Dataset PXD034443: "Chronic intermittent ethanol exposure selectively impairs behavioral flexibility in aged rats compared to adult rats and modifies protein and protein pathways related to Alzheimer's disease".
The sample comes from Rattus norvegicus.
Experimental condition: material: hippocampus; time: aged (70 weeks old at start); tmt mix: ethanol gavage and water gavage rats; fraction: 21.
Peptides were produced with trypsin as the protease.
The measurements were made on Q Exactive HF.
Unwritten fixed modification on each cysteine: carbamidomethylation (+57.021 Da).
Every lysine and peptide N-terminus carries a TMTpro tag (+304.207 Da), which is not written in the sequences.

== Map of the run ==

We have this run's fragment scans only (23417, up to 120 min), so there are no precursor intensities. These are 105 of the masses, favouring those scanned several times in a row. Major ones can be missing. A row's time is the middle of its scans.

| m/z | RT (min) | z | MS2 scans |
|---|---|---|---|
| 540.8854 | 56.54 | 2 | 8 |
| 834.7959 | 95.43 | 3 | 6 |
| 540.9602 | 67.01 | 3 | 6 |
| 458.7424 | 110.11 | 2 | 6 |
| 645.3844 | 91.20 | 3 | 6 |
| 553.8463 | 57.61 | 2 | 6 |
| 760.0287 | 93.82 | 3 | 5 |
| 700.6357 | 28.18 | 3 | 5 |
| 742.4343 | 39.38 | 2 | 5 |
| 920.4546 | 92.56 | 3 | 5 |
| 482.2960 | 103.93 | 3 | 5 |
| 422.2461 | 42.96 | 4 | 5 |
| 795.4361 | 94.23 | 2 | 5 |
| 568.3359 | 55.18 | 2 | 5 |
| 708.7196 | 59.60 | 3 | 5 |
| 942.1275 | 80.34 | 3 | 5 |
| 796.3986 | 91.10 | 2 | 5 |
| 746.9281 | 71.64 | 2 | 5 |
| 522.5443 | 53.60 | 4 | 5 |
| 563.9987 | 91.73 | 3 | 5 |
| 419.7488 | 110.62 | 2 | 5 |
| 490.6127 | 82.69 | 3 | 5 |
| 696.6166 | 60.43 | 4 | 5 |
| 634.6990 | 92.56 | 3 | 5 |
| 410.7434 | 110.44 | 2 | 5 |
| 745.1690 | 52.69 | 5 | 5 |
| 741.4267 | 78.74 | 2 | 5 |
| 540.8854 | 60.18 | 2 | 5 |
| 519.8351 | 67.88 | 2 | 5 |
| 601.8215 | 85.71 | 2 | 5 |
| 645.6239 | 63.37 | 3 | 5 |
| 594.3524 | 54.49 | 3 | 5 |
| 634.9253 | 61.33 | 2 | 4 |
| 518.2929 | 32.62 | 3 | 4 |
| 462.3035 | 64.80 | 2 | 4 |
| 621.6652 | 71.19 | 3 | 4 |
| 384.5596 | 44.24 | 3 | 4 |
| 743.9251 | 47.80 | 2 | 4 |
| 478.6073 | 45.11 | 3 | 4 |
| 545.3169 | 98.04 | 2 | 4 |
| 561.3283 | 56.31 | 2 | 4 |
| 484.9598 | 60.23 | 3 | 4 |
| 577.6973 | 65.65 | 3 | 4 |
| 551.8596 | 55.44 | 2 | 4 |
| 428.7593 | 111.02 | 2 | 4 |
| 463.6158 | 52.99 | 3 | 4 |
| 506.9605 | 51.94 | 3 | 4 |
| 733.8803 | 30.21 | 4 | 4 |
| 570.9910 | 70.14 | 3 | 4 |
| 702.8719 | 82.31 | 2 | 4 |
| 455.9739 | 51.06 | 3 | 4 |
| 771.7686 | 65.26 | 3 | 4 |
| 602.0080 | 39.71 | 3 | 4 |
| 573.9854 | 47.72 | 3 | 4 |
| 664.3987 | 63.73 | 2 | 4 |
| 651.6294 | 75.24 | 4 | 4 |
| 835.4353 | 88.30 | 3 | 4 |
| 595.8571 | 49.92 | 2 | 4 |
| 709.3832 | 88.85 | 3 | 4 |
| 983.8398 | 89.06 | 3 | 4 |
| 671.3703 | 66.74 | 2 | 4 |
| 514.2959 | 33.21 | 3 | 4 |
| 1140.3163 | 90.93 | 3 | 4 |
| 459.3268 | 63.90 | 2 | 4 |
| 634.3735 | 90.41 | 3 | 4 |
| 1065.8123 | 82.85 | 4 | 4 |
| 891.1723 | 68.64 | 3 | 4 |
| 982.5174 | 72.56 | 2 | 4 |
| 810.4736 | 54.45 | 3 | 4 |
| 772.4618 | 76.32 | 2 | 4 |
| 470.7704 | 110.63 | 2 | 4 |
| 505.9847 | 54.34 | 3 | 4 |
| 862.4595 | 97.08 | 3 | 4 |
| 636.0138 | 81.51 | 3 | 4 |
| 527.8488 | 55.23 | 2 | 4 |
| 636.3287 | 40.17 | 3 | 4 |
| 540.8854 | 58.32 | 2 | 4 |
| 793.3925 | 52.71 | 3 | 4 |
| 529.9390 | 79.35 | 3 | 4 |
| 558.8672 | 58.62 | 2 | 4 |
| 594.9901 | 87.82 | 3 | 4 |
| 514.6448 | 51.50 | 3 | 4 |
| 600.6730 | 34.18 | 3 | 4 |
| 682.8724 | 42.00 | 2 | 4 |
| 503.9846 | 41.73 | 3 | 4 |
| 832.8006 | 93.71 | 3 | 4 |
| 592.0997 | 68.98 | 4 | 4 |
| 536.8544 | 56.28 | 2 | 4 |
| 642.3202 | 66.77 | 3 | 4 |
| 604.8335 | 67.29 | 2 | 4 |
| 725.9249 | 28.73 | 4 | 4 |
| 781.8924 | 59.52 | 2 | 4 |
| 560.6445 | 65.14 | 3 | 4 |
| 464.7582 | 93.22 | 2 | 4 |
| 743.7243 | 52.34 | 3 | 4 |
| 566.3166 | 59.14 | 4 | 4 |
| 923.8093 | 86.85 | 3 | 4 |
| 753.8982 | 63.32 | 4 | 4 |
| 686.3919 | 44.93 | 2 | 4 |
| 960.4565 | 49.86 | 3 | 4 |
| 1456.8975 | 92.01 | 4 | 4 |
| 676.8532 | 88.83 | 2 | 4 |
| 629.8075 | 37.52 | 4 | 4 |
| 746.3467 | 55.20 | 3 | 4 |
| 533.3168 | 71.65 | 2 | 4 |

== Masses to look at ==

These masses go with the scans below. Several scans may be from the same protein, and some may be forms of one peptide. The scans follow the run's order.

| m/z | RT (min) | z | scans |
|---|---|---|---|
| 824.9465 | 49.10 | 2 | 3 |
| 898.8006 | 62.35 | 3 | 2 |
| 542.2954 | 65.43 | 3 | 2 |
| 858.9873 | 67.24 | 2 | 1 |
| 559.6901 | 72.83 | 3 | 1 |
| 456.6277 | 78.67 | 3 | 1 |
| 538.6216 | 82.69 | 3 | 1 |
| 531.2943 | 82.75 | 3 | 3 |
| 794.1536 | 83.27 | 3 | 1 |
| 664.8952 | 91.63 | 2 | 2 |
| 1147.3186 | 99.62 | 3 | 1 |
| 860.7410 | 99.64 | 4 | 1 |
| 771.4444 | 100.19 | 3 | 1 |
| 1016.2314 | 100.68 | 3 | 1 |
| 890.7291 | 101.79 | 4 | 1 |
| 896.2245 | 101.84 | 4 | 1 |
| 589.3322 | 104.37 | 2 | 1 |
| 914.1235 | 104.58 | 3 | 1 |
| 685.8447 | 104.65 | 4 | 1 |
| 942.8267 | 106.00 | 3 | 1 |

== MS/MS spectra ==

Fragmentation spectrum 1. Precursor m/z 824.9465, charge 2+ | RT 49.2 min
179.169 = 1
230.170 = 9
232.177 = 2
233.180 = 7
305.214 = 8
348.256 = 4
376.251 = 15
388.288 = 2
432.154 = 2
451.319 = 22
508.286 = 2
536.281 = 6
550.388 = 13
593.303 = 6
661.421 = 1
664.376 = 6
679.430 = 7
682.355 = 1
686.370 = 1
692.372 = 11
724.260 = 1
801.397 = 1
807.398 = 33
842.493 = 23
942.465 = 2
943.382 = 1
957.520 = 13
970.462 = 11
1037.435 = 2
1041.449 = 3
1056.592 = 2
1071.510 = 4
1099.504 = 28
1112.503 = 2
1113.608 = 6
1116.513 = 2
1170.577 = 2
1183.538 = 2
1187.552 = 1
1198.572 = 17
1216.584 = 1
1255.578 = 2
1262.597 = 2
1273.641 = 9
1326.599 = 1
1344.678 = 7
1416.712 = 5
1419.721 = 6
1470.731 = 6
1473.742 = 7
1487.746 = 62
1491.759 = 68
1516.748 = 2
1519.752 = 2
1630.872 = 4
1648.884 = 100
ID: ACGVDYEVK, probability 99%
From: Beta-arrestin-1 (Arrb1, P29066)
Ions assigned:
305.21: tag ion
348.26: a1
376.25: b1
432.15: CGVD internal
451.32: y1
508.29: a2
536.28: b2
550.39: y2
593.30: b3
661.42: y3-H2O
664.38: a4
679.43: y3
692.37: b4
807.40: b5
842.49: y4
942.47: a6
957.52: y5
970.46: b6
1056.59: y6
1071.51: a7
1099.50: b7
1113.61: y7
1170.58: a8
1198.57: b8
1273.64: y8
1648.88: p

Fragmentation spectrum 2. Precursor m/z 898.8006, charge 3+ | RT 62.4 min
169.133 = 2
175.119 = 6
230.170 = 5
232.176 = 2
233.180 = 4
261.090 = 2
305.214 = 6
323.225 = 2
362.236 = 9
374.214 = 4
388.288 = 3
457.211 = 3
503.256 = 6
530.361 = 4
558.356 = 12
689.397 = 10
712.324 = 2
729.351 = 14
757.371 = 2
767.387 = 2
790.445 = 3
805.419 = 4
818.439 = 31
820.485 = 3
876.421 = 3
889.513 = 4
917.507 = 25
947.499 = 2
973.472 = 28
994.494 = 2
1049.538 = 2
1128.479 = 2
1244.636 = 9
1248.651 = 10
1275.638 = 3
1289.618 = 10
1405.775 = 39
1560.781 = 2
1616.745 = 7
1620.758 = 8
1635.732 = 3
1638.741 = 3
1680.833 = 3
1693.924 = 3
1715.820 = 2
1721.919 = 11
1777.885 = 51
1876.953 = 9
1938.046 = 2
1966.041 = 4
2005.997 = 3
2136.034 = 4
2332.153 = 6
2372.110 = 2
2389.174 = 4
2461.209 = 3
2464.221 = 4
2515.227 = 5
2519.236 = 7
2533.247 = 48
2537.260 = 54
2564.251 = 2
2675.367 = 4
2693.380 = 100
ID: GPVMEVPCDKPFPEEQAR, probability 99%
From: Calcium/calmodulin-dependent protein kinase kinase 1 (Camkk1, P97756)
Ions assigned:
175.12: y1
261.09: ME internal
305.21: tag ion
362.24: b1
374.21: y3
457.21: PVME internal
503.26: y4
530.36: a3
558.36: b3
689.40: b4
712.32: y6-NH3
729.35: y6
790.45: a5
805.42: PCDK internal
818.44: b5
876.42: y7
889.51: a6
917.51: b6
973.47: y8
994.49: y14-H2O 2+
1049.54: PCDKPF internal
1289.62: b9
1405.78: y9
1680.83: y11
1693.92: a10
1721.92: b10
1777.89: y12
1876.95: y13
1938.05: a12
1966.04: b12
2006.00: y14

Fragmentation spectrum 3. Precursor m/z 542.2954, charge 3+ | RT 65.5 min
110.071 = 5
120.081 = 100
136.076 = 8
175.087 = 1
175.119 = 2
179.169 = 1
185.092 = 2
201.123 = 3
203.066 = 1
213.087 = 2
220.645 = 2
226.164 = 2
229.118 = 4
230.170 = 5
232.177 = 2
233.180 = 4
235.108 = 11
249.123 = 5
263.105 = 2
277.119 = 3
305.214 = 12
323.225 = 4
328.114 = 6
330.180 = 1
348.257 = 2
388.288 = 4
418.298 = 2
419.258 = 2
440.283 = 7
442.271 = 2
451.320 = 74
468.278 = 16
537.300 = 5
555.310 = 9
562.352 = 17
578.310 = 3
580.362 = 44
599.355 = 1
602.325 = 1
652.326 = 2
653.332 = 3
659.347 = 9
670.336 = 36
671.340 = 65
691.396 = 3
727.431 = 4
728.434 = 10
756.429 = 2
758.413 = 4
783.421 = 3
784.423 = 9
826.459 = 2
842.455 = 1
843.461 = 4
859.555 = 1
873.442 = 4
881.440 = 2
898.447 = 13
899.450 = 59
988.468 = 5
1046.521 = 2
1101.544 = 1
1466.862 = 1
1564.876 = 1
ID: YSDLDFEK, probability 99%
From: Adhesion G protein-coupled receptor B2 (Adgrb2, D3ZN99)
Ions assigned:
120.08: immonium F
136.08: immonium Y
201.12: DL-CO internal
203.07: SD internal
226.16: y1 2+
229.12: DL internal
235.11: DF-CO internal
249.12: FE-CO internal
263.11: DF internal
277.12: FE internal
305.21: tag ion
440.28: a1
451.32: y1
468.28: b1
537.30: b2-H2O
555.31: b2
562.35: y2-H2O
580.36: y2
652.33: b3-H2O
670.34: b3
727.43: y3
783.42: b4
842.46: y4
898.45: b5

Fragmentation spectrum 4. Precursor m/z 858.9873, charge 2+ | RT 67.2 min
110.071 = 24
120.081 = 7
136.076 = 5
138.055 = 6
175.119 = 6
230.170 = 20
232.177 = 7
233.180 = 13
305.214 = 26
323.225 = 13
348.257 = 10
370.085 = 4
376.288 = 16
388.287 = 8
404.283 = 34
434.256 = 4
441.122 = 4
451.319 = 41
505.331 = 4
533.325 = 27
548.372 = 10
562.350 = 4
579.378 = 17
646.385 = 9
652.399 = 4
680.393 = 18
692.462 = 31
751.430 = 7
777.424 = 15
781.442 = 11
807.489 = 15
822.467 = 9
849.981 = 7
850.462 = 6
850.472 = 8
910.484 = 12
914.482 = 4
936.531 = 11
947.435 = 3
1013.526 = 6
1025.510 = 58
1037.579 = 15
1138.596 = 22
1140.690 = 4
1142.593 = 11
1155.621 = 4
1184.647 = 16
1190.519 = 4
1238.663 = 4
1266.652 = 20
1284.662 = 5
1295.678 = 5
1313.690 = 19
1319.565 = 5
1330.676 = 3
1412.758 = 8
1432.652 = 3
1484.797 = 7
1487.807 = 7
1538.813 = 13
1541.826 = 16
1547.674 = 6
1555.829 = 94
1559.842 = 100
ID: VEFTEDLQK, probability 99%
From: URI1, prefoldin-like chaperone (Uri1, A0ABK0M3M5)
Ions assigned:
120.08: immonium F
305.21: tag ion
376.29: a1
404.28: b1
451.32: y1
505.33: a2
533.33: b2
562.35: y2-NH3
579.38: y2
652.40: a3
680.39: b3
692.46: y3
781.44: b4
807.49: y4
849.98: p-H2O 2+
850.47: p-NH3 2+
910.48: b5
936.53: y5
1025.51: b6
1037.58: y6
1138.60: b7
1184.65: y7
1238.66: a8
1266.65: b8
1295.68: y8-H2O
1313.69: y8

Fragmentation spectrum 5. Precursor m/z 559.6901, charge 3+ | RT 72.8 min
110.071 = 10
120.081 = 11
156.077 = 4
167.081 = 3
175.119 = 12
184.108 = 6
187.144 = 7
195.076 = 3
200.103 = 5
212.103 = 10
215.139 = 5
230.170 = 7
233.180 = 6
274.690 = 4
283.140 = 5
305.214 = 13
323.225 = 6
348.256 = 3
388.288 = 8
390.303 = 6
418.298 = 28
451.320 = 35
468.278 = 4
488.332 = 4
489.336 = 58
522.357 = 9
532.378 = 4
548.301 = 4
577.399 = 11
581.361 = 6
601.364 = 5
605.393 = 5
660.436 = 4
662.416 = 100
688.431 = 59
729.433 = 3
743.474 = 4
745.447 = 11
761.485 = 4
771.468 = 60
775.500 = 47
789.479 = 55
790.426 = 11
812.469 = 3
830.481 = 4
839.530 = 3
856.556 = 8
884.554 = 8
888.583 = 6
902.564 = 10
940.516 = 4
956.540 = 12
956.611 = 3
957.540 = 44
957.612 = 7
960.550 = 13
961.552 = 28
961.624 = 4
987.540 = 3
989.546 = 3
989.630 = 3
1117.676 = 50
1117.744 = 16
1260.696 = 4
ID: IAAQTLLGT(-h2o)AK, probability 90%
From: Pyrroline-5-carboxylate reductase 3 (Pycr3, A0A8I5Y6S6)
Ions assigned:
187.14: TL-CO internal
200.10: AQ internal
212.10: GT(-h2o)A internal
215.14: TL internal
305.21: tag ion
390.30: a1
418.30: b1
451.32: y1
489.34: b2
522.36: y2
532.38: a3
605.39: y3
660.44: a4
662.42: y4
688.43: b4
761.49: a5
771.47: b5-H2O
775.50: y5
789.48: b5
884.55: b6-H2O
888.58: y6
902.56: b6
989.63: y7

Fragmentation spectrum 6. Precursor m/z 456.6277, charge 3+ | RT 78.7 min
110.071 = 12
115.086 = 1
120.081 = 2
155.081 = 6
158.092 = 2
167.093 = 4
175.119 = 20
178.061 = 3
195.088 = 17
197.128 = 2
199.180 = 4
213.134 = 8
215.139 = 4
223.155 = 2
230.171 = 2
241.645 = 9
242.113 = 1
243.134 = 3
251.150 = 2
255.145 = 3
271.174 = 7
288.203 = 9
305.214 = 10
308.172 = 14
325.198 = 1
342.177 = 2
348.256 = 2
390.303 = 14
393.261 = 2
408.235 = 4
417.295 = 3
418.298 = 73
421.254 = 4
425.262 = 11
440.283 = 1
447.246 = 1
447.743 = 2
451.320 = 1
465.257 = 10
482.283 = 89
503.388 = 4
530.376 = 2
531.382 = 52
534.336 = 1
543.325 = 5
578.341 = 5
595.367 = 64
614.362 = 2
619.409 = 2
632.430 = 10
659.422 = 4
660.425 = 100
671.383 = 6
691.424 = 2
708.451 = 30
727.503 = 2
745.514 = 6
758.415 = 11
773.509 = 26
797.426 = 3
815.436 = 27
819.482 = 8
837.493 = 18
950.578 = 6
ID: LIELIGHIR, probability 99%
From: Major facilitator superfamily domain-containing protein 6 (Mfsd6, A6INV8)
Ions assigned:
110.07: immonium H
158.09: y1-NH3
167.09: GH-CO internal
175.12: y1
195.09: GH internal
213.13: y3 2+
215.14: IE-CO internal
223.16: HI-CO internal
241.65: y4 2+
243.13: IE internal
251.15: HI internal
271.17: y2-NH3
288.20: y2
305.21: tag ion
308.17: IGH internal
390.30: a1
408.24: y3-NH3
418.30: b1
421.25: LIGH internal
425.26: y3
465.26: y4-NH3
482.28: y4
503.39: a2
531.38: b2
578.34: y5-NH3
595.37: y5
632.43: a3
660.43: b3
691.42: y6-NH3
708.45: y6
745.51: a4
773.51: b4
819.48: y7-H2O
837.49: y7
950.58: y8

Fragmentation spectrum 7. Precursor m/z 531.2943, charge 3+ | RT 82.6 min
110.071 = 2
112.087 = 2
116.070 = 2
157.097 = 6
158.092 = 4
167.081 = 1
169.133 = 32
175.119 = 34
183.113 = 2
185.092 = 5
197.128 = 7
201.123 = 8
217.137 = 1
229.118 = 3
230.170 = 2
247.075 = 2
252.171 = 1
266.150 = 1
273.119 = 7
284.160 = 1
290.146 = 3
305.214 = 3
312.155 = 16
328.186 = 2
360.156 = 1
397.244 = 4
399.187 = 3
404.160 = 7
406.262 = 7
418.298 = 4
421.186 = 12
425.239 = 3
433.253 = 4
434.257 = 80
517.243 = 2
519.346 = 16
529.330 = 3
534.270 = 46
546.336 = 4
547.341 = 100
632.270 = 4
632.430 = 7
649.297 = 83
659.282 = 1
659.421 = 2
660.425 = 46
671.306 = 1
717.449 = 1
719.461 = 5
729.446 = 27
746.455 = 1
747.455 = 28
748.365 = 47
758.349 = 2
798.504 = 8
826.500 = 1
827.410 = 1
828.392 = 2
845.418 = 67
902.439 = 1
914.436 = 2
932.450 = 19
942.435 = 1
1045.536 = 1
ID: EILSPVDIMDR, probability 99%
From: Phospholipid phosphatase 3 (Plpp3, P97544)
Ions assigned:
112.09: immonium R-NH3
157.10: SP-CO internal
158.09: y1-NH3
167.08: SP-H2O internal
169.13: PV-CO internal
175.12: y1
183.11: LS-H2O internal
185.09: SP internal
197.13: PV internal
201.12: LS internal
229.12: DI internal
247.08: MD internal
266.15: SPV-H2O internal
273.12: y2-NH3
284.16: SPV internal
290.15: y2
305.21: tag ion
312.16: PVD internal
328.19: VDI internal
360.16: DIM internal
397.24: LSPV internal
399.19: SPVD internal
404.16: y3-NH3
406.26: a1
421.19: y3
425.24: PVDI internal
434.26: b1
517.24: y4-NH3
519.35: a2
529.33: b2-H2O
534.27: y4
547.34: b2
632.27: y5-NH3
632.43: a3
649.30: y5
660.43: b3
671.31: PVDIMD internal
719.46: a4
729.45: b4-H2O
747.46: b4
748.37: y6
826.50: b5-H2O
827.41: y7-H2O
828.39: y7-NH3
845.42: y7
914.44: y8-H2O
932.45: y8
1045.54: y9

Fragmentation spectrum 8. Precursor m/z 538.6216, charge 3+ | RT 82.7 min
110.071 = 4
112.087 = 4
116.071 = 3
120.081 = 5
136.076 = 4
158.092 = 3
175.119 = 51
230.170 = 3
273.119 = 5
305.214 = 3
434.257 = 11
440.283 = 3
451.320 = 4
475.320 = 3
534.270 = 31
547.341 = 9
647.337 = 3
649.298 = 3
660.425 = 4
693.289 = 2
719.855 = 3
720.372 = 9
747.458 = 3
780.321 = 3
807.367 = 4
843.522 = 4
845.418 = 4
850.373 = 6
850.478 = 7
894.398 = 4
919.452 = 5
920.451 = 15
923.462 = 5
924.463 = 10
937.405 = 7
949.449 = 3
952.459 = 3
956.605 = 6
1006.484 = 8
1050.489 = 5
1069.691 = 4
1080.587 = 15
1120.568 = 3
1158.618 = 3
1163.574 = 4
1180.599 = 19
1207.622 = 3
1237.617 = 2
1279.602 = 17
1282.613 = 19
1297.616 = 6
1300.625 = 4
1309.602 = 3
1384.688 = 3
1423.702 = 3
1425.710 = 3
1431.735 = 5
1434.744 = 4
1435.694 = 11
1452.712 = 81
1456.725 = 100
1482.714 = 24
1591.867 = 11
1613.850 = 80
Relative to scan 7, this peptide measures about 21.98 Da heavier. Shared peaks include that scan's b1, b2, b3, b4, y1 and y4.
ID: EILSPVDIMDR, carrying a sodium ion in place of a proton (+21.982 Da) at an undetermined site, probability 90%
From: Phospholipid phosphatase 3 (Plpp3, P97544)
Ions assigned:
112.09: immonium R-NH3
158.09: y1-NH3
175.12: y1
273.12: y2-NH3
305.21: tag ion
434.26: b1
534.27: y4
547.34: b2
660.43: b3
693.29: PVD(na)IMD internal
747.46: b4
850.37: y7-NH3
937.41: y8-NH3
1050.49: y9-NH3
1080.59: b7
1163.57: y10-NH3
1180.60: y10
1613.85: p

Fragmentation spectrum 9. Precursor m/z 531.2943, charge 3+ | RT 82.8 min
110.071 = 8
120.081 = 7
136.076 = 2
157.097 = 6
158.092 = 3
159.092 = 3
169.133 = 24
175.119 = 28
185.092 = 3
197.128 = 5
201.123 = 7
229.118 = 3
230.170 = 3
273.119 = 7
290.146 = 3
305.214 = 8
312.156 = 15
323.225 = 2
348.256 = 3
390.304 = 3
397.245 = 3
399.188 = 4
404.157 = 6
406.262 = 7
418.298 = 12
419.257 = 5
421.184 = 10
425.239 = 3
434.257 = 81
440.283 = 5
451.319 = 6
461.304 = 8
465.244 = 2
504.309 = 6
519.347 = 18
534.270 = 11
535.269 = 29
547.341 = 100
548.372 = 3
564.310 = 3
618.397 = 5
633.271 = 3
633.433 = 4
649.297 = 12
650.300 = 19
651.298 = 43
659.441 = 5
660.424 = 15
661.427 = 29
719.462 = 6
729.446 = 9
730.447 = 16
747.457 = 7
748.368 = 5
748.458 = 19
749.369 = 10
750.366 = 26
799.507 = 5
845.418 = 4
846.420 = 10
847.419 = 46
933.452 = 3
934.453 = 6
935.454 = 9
Same precursor as scan 7 and at about the same time. Shared peaks include that scan's b4, y1, y2, y3, y4, y5, y6 and y7.
ID: EILSPVDIMDR, probability 99%
From: Phospholipid phosphatase 3 (Plpp3, P97544)
Ions assigned:
157.10: SP-CO internal
158.09: y1-NH3
169.13: PV-CO internal
175.12: y1
185.09: SP internal
197.13: PV internal
201.12: LS internal
229.12: DI internal
273.12: y2-NH3
290.15: y2
305.21: tag ion
312.16: PVD internal
397.25: LSPV internal
399.19: SPVD internal
404.16: y3-NH3
406.26: a1
421.18: y3
425.24: PVDI internal
434.26: b1
519.35: a2
534.27: y4
547.34: b2
649.30: y5
660.42: b3
719.46: a4
729.45: b4-H2O
747.46: b4
748.37: y6
845.42: y7

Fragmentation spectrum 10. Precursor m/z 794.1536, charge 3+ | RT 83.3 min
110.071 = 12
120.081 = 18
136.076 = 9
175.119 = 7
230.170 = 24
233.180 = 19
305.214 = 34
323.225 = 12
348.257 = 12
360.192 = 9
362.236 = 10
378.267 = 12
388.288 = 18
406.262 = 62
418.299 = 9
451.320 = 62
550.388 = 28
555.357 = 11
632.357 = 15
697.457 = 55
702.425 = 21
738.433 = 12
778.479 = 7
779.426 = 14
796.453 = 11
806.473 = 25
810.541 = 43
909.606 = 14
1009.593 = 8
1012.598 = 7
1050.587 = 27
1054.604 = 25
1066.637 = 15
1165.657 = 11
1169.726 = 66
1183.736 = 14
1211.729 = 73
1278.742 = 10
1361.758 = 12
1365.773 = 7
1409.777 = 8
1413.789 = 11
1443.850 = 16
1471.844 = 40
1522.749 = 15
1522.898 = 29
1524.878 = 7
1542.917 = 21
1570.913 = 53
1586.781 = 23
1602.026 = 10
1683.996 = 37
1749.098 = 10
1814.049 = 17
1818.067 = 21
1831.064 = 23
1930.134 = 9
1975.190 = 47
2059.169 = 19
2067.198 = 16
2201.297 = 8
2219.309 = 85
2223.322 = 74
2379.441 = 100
ID: TPEFKPYVIFVK, probability 99%
From: MAGUK p55 subfamily member 3 (Mpp3, O88954)
Ions assigned:
120.08: immonium F
136.08: immonium Y
305.21: tag ion
360.19: PYV internal
378.27: a1
406.26: b1
451.32: y1
550.39: y2
632.36: b3
697.46: y3
779.43: b4
806.47: PEFK internal
810.54: y4
909.61: y5
1169.73: y7
1183.74: a5
1211.73: b5
1443.85: a7
1471.84: b7
1542.92: a8
1570.91: b8
1602.03: y8
1684.00: b9
1749.10: y9
1814.05: b10-NH3
1831.06: b10
1930.13: b11
1975.19: y11

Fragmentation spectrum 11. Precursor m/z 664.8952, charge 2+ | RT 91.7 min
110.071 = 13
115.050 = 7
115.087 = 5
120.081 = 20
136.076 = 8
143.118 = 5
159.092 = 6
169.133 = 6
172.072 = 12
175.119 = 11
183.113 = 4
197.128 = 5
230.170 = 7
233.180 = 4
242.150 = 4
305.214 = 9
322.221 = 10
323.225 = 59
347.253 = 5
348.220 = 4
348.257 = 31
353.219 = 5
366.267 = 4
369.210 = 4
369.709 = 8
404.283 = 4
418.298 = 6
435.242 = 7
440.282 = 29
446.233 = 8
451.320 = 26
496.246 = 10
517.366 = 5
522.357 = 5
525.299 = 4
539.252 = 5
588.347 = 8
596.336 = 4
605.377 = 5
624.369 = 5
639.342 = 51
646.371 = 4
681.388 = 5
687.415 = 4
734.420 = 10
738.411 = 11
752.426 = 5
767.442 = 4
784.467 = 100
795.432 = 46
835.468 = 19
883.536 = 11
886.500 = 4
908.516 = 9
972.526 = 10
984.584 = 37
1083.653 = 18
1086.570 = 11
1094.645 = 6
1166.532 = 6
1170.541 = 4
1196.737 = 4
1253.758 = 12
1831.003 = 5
ID: no peptide assigned

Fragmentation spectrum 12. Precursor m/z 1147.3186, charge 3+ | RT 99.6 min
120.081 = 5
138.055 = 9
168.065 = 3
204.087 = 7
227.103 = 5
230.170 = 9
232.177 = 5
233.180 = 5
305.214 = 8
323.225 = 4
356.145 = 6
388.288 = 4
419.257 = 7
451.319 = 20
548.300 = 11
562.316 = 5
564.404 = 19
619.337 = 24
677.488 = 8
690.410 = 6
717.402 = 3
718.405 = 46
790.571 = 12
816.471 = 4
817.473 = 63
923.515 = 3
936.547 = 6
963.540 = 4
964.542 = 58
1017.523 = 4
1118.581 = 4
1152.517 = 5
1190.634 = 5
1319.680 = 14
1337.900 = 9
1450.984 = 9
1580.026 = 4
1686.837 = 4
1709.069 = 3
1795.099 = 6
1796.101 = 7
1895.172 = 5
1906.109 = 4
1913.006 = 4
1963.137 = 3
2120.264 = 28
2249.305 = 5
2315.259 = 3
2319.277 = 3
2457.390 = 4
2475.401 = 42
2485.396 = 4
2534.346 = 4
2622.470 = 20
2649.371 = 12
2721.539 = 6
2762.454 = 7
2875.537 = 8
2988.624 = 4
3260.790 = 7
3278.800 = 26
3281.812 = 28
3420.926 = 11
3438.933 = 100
ID: NEAVVFPEEPEVSEELKDLILK, probability 99%
From: Calcium/calmodulin-dependent protein kinase kinase 1 (Camkk1, P97756)
Ions assigned:
120.08: immonium F
227.10: PE internal
305.21: tag ion
356.15: PEE internal
419.26: b1
451.32: y1
548.30: b2
564.40: y2
619.34: b3
677.49: y3
690.41: a4
718.41: b4
790.57: y4
817.47: b5
936.55: a6
964.54: b6
1190.63: b8
1319.68: b9
1337.90: y6
1450.98: y7
1580.03: y8
1709.07: y9
1796.10: y10
1895.17: y11

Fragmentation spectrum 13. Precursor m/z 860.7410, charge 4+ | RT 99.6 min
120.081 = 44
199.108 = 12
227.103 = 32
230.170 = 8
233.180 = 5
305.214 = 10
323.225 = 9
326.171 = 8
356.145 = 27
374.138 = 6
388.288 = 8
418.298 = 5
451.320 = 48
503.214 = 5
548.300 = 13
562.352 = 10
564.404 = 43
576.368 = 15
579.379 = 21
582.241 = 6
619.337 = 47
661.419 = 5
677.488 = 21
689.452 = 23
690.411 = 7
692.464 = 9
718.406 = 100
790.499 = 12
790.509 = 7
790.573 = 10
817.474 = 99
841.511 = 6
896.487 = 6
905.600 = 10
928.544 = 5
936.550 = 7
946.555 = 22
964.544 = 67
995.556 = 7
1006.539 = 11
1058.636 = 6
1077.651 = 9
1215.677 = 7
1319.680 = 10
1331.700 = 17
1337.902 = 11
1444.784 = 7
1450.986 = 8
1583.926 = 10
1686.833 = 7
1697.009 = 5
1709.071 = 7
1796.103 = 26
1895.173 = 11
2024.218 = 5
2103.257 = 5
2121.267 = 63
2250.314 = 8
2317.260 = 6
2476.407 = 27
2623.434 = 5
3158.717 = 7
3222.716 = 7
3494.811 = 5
The same neutral mass as scan 12, in a different charge state and at about the same time. The peaks in common include scan 12's y2, y3, y4, y6, y7, y9, y10 and y11.
ID: NEAVVFPEEPEVSEELKDLILK, probability 99%
From: Calcium/calmodulin-dependent protein kinase kinase 1 (Camkk1, P97756)
Ions assigned:
120.08: immonium F
199.11: PE-CO internal
227.10: PE internal
305.21: tag ion
326.17: PEV internal
356.15: PEE internal
451.32: y1
503.21: FPEE internal
548.30: b2
564.40: y2
582.24: PEEPE internal
619.34: b3
661.42: LKD internal
677.49: y3
690.41: a4
718.41: b4
790.57: y4
817.47: b5
905.60: y5
936.55: a6
964.54: b6
1319.68: b9
1337.90: y6
1450.99: y7
1709.07: y9
1796.10: y10
1895.17: y11
2024.22: y12
2103.26: y13-H2O
2121.27: y13
2250.31: y14
2476.41: y16

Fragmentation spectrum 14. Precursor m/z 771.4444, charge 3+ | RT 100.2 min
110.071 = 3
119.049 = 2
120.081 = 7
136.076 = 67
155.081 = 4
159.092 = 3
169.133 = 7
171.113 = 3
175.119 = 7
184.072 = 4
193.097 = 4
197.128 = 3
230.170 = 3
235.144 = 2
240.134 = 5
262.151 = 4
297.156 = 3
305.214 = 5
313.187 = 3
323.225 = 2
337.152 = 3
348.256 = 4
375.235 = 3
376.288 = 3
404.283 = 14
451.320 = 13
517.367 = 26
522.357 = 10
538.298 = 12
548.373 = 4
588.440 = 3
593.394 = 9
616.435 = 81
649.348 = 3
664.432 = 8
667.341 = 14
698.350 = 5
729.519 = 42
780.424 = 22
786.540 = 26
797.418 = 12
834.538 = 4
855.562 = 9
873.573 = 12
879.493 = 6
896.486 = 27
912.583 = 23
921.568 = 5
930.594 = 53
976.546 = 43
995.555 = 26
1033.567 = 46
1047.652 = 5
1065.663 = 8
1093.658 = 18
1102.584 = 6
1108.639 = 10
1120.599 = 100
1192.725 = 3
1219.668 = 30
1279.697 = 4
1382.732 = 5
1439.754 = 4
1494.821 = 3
ID: VLVLGSGYVSGPVLEYLSR, probability 99%
From: Alpha-aminoadipic semialdehyde synthase, mitochondrial (Aass, A2VCW9)
Ions assigned:
136.08: immonium Y
155.08: GP internal
169.13: PV-CO internal
171.11: LG internal
175.12: y1
197.13: PV internal
262.15: y2
305.21: tag ion
375.24: y3
376.29: a1
404.28: b1
517.37: b2
538.30: y4
588.44: a3
616.44: b3
667.34: y5
729.52: b4
780.42: y6
786.54: b5
855.56: b6-H2O
873.57: b6
879.49: y7
912.58: b7-H2O
930.59: b7
976.55: y8
1033.57: y9
1065.66: a8
1093.66: b8
1102.58: y10-H2O
1120.60: y10
1192.73: b9
1219.67: y11
1382.73: y12
1439.75: y13

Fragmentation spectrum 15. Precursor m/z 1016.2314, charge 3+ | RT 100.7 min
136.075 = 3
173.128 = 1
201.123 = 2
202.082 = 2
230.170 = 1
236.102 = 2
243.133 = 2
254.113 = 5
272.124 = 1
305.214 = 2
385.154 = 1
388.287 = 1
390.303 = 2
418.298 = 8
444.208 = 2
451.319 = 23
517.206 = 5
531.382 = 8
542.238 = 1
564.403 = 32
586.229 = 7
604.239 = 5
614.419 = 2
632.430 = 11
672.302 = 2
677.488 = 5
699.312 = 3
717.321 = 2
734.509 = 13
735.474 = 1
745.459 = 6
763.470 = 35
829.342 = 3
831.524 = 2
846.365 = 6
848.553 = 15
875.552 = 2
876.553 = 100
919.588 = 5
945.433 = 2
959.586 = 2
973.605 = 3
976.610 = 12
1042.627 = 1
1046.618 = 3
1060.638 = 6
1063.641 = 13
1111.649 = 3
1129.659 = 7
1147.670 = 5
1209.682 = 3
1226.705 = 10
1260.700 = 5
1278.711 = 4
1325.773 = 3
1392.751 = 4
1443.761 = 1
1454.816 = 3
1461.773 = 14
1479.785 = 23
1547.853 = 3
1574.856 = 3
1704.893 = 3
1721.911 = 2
ID: IITMLPSSMNSIEVYSGANGILK, probability 99%
From: 3-hydroxyisobutyrate dehydrogenase, mitochondrial (Hibadh, P29266)
Ions assigned:
136.08: immonium Y
173.13: SI-CO internal
201.12: SI internal
202.08: NS internal
243.13: IE internal
254.11: PSS-H2O internal
272.12: PSS internal
305.21: tag ion
390.30: a1
418.30: b1
444.21: NSIE internal
451.32: y1
517.21: PSSMN internal
531.38: b2
564.40: y2
604.24: PSSMNS internal
614.42: b3-H2O
632.43: b3
677.49: y3
734.51: y4
735.47: a4
745.46: b4-H2O
763.47: b4
831.52: y5-NH3
848.55: y5
876.55: b5
919.59: y6
959.59: y7-NH3
973.61: b6
976.61: y7
1042.63: b7-H2O
1046.62: y8-NH3
1060.64: b7
1063.64: y8
1129.66: b8-H2O
1147.67: b8
1209.68: y9-NH3
1226.71: y9
1260.70: b9-H2O
1278.71: b9
1325.77: y10
1392.75: b10
1454.82: y11
1461.77: b11-H2O
1479.79: b11
1574.86: b12-H2O
1704.89: b13-NH3
1721.91: b13

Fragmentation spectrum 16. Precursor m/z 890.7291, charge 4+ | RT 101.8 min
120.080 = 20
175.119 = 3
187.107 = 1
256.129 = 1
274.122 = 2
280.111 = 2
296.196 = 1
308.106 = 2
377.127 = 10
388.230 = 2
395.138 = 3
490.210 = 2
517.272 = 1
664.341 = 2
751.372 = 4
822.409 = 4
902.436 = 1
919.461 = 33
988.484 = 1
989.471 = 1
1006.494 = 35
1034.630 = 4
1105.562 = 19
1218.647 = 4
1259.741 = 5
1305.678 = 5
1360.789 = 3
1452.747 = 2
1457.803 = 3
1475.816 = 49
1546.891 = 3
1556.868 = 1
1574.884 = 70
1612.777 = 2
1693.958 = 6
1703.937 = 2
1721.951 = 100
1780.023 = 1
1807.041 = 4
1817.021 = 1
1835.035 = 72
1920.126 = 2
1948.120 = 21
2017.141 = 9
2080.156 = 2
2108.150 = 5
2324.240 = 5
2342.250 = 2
ID: LRPLSYPQTDVFLICFSLVSPASFENVR, probability 99%
From: Ras-related C3 botulinum toxin substrate 1 (Rac1, Q6RUV5)
Ions assigned:
120.08: immonium F
175.12: y1
187.11: VS internal
256.13: SPA internal
274.12: IC internal
280.11: CF-CO internal
308.11: CF internal
377.13: CFS-H2O internal
388.23: y3
395.14: CFS internal
517.27: y4
664.34: y5
751.37: y6
822.41: y7
902.44: y8-NH3
919.46: y8
988.48: y9-H2O
989.47: y9-NH3
1006.49: y9
1034.63: b6
1105.56: y10
1218.65: y11
1259.74: b8
1305.68: y12
1360.79: b9
1452.75: y13
1457.80: b10-H2O
1475.82: b10
1546.89: a11
1556.87: b11-H2O
1574.88: b11
1612.78: y14
1693.96: a12
1703.94: b12-H2O
1721.95: b12
1807.04: a13
1817.02: b13-H2O
1835.04: b13
1920.13: a14
1948.12: b14
2080.16: a15
2108.15: b15
2324.24: b17-H2O
2342.25: b17

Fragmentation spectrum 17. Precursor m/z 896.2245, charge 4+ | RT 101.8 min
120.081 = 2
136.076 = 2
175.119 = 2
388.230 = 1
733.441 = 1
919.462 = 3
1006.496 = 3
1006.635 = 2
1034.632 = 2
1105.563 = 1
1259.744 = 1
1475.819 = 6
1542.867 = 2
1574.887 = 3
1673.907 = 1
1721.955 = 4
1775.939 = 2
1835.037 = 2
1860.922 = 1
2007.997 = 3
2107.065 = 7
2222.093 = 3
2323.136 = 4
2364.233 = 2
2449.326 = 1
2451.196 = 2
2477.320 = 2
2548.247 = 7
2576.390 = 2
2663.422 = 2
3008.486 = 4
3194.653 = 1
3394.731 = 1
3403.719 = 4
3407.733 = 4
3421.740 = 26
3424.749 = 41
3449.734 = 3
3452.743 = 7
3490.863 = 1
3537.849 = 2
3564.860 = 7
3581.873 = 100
ID: no confident match

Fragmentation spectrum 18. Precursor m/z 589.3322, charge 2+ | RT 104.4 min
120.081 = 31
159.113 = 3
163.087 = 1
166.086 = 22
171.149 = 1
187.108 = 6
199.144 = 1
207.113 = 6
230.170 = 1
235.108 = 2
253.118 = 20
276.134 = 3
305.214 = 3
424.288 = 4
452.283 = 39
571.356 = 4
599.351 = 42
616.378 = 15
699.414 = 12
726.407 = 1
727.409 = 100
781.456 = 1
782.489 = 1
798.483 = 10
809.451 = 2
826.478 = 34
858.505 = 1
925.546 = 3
ID: FFQVVSF, probability 99%
From: Adhesion G protein-coupled receptor B2 (Adgrb2, D3ZN99)
Ions assigned:
120.08: immonium F
159.11: VS-CO internal
166.09: y1
171.15: VV-CO internal
187.11: VS internal
199.14: VV internal
235.11: y2-H2O
253.12: y2
276.13: FQ internal
305.21: tag ion
424.29: a1
452.28: b1
571.36: a2
599.35: b2
699.41: a3
727.41: b3
798.48: a4
809.45: b4-NH3
826.48: b4
925.55: b5

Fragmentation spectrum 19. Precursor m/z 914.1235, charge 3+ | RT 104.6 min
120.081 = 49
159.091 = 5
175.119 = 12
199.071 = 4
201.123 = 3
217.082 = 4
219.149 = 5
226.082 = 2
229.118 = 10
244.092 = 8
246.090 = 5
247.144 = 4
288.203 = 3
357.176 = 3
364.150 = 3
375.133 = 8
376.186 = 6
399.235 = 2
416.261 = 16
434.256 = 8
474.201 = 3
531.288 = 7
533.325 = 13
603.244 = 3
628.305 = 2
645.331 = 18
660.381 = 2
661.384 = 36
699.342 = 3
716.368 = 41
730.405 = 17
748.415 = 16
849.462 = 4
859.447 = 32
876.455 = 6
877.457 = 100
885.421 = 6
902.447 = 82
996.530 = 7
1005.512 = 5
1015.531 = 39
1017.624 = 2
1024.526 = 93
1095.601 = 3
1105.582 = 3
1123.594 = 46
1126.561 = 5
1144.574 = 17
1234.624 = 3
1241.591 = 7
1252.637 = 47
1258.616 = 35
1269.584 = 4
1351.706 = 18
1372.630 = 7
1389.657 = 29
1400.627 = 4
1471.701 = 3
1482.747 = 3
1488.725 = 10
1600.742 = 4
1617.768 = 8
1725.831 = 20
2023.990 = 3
ID: EVQSEFVEVMNEIWANDQIR, probability 99%
From: Trifunctional enzyme subunit alpha, mitochondrial (Hadha, Q64428)
Ions assigned:
120.08: immonium F
159.09: immonium W
175.12: y1
199.07: SE-H2O internal
201.12: VE-CO internal
217.08: SE internal
219.15: FV-CO internal
226.08: NE-H2O internal
229.12: VE internal
244.09: NE internal
246.09: MN internal
247.14: FV internal
288.20: y2
357.18: NEI internal
364.15: SEF internal
375.13: MNE internal
376.19: EFV internal
399.24: y3-NH3
416.26: y3
434.26: b1
474.20: EVMN internal
531.29: y4
533.33: b2
628.31: y5-NH3
645.33: y5
661.38: b3
699.34: y6-NH3
716.37: y6
730.41: b4-H2O
748.42: b4
849.46: a5
859.45: b5-H2O
877.46: b5
885.42: y7-NH3
902.45: y7
996.53: a6
1015.53: y8
1024.53: b6
1095.60: a7
1105.58: b7-H2O
1123.59: b7
1126.56: y9-H2O
1144.57: y9
1234.62: b8-H2O
1241.59: y10-NH3
1252.64: b8
1258.62: y10
1351.71: b9
1372.63: y11-NH3
1389.66: y11
1471.70: y12-NH3
1482.75: b10
1488.73: y12
1600.74: y13-NH3
1617.77: y13
1725.83: b12

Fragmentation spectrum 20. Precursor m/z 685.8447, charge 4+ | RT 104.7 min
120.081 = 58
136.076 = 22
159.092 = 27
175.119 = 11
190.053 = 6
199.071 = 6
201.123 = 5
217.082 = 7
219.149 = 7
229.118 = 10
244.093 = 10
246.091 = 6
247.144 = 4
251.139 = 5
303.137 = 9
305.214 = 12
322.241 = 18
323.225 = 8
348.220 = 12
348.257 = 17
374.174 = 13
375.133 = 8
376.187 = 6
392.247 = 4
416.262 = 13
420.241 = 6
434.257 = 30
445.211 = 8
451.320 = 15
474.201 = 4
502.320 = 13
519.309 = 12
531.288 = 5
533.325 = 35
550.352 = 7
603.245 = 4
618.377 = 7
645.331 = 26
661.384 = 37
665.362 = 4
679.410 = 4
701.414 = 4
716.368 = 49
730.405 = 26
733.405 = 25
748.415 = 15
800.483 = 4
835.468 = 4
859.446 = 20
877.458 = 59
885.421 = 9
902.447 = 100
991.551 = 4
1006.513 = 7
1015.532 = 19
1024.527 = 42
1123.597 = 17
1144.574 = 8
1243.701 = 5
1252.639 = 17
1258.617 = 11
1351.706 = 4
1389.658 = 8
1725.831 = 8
The same neutral mass as scan 19, in a different charge state and at about the same time. Shared peaks include scan 19's y4, y5, y6, y7, y8, y9, y10 and y11.
ID: EVQSEFVEVMNEIWANDQIR, probability 99%
From: Trifunctional enzyme subunit alpha, mitochondrial (Hadha, Q64428)
Ions assigned:
120.08: immonium F
159.09: immonium W
175.12: y1
199.07: SE-H2O internal
201.12: VE-CO internal
217.08: SE internal
219.15: FV-CO internal
229.12: VE internal
244.09: NE internal
246.09: MN internal
247.14: FV internal
305.21: tag ion
375.13: MNE internal
376.19: EFV internal
416.26: y3
434.26: b1
474.20: EVMN internal
531.29: y4
533.33: b2
645.33: y5
661.38: b3
716.37: y6
730.41: b4-H2O
748.42: b4
859.45: b5-H2O
877.46: b5
885.42: y7-NH3
902.45: y7
1006.51: b6-H2O
1015.53: y8
1024.53: b6
1123.60: b7
1144.57: y9
1252.64: b8
1258.62: y10
1351.71: b9
1389.66: y11
1725.83: b12

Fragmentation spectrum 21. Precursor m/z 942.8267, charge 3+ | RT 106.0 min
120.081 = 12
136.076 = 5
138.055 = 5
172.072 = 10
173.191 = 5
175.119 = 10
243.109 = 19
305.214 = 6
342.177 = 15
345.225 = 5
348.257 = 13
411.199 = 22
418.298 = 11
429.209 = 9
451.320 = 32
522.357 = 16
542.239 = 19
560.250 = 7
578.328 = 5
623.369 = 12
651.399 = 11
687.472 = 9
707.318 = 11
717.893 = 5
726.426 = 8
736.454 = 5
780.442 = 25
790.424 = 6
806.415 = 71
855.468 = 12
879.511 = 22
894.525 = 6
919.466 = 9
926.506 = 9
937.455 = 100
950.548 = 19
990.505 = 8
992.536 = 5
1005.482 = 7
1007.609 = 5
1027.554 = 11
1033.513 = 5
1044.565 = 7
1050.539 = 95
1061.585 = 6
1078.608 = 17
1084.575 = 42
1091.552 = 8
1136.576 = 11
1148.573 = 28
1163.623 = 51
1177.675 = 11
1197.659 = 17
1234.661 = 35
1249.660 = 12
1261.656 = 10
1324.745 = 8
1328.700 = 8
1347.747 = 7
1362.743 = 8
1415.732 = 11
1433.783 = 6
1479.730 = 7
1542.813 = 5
ID: ICNNMLLAISMIGTAEAM(ox)NLGIR, probability 99%
From: 3-hydroxyisobutyrate dehydrogenase, mitochondrial (Hibadh, P29266)
Ions assigned:
175.12: y1
305.21: tag ion
345.23: y3
418.30: b1
578.33: b2
726.43: y7-CH4SO
790.42: y7
806.42: b4
855.47: y8-CH4SO
919.47: y8
926.51: y9-CH4SO
937.46: b5
990.51: y9
1027.55: y10-CH4SO
1033.51: b6-NH3
1050.54: b6
1084.58: y11-CH4SO
1091.55: y10
1148.57: y11
1163.62: b7
1197.66: y12-CH4SO
1234.66: b8
1261.66: y12
1328.70: y13-CH4SO
1347.75: b9
1415.73: y14-CH4SO
1479.73: y14

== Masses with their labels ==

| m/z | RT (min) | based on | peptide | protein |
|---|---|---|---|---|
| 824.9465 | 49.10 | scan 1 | ACGVDYEVK | Arrb1 |
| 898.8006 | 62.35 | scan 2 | GPVMEVPCDKPFPEEQAR | Camkk1 |
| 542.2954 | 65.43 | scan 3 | YSDLDFEK | Adgrb2 |
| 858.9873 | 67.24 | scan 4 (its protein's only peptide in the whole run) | VEFTEDLQK | Uri1 (rests on one peptide) |
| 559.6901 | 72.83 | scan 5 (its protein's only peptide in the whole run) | IAAQTLLGT(-h2o)AK | Pycr3 (rests on one peptide) |
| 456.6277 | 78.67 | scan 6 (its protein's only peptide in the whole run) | LIELIGHIR | Mfsd6 (rests on one peptide) |
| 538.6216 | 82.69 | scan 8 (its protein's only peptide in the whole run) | EILSPVDIMDR, carrying a sodium ion in place of a proton (+21.982 Da) at an undetermined site | Plpp3 (rests on one peptide) |
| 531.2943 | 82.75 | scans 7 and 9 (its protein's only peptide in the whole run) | EILSPVDIMDR | Plpp3 (rests on one peptide) |
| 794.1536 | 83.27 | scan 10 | TPEFKPYVIFVK | Mpp3 |
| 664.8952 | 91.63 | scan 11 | not assigned | - |
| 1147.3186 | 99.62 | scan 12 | NEAVVFPEEPEVSEELKDLILK | Camkk1 |
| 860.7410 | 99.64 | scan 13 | NEAVVFPEEPEVSEELKDLILK | Camkk1 |
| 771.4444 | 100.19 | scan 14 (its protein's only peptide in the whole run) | VLVLGSGYVSGPVLEYLSR | Aass (rests on one peptide) |
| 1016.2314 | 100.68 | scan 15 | IITMLPSSMNSIEVYSGANGILK | Hibadh |
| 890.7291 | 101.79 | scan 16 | LRPLSYPQTDVFLICFSLVSPASFENVR | Rac1 |
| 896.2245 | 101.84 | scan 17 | not assigned | - |
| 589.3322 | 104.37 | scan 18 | FFQVVSF | Adgrb2 |
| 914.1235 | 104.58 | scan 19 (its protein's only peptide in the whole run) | EVQSEFVEVMNEIWANDQIR | Hadha (rests on one peptide) |
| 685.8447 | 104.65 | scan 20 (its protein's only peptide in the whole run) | EVQSEFVEVMNEIWANDQIR | Hadha (rests on one peptide) |
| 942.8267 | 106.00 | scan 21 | ICNNMLLAISMIGTAEAM(ox)NLGIR | Hibadh |

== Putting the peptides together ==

- Scans 2, 12 and 13: 2 peptides of Calcium/calmodulin-dependent protein kinase kinase 1 (Camkk1, P97756). These scans cover residues 236-253 and 367-388 of its 505 residues.
- Scans 3 and 18: 2 peptides of Adhesion G protein-coupled receptor B2 (Adgrb2, D3ZN99). These scans cover residues 655-661 and 1459-1466 of its 1560 residues.
- Scans 15 and 21: 2 peptides of 3-hydroxyisobutyrate dehydrogenase, mitochondrial (Hibadh, P29266). These scans cover residues 98-120 and 209-231 of its 335 residues.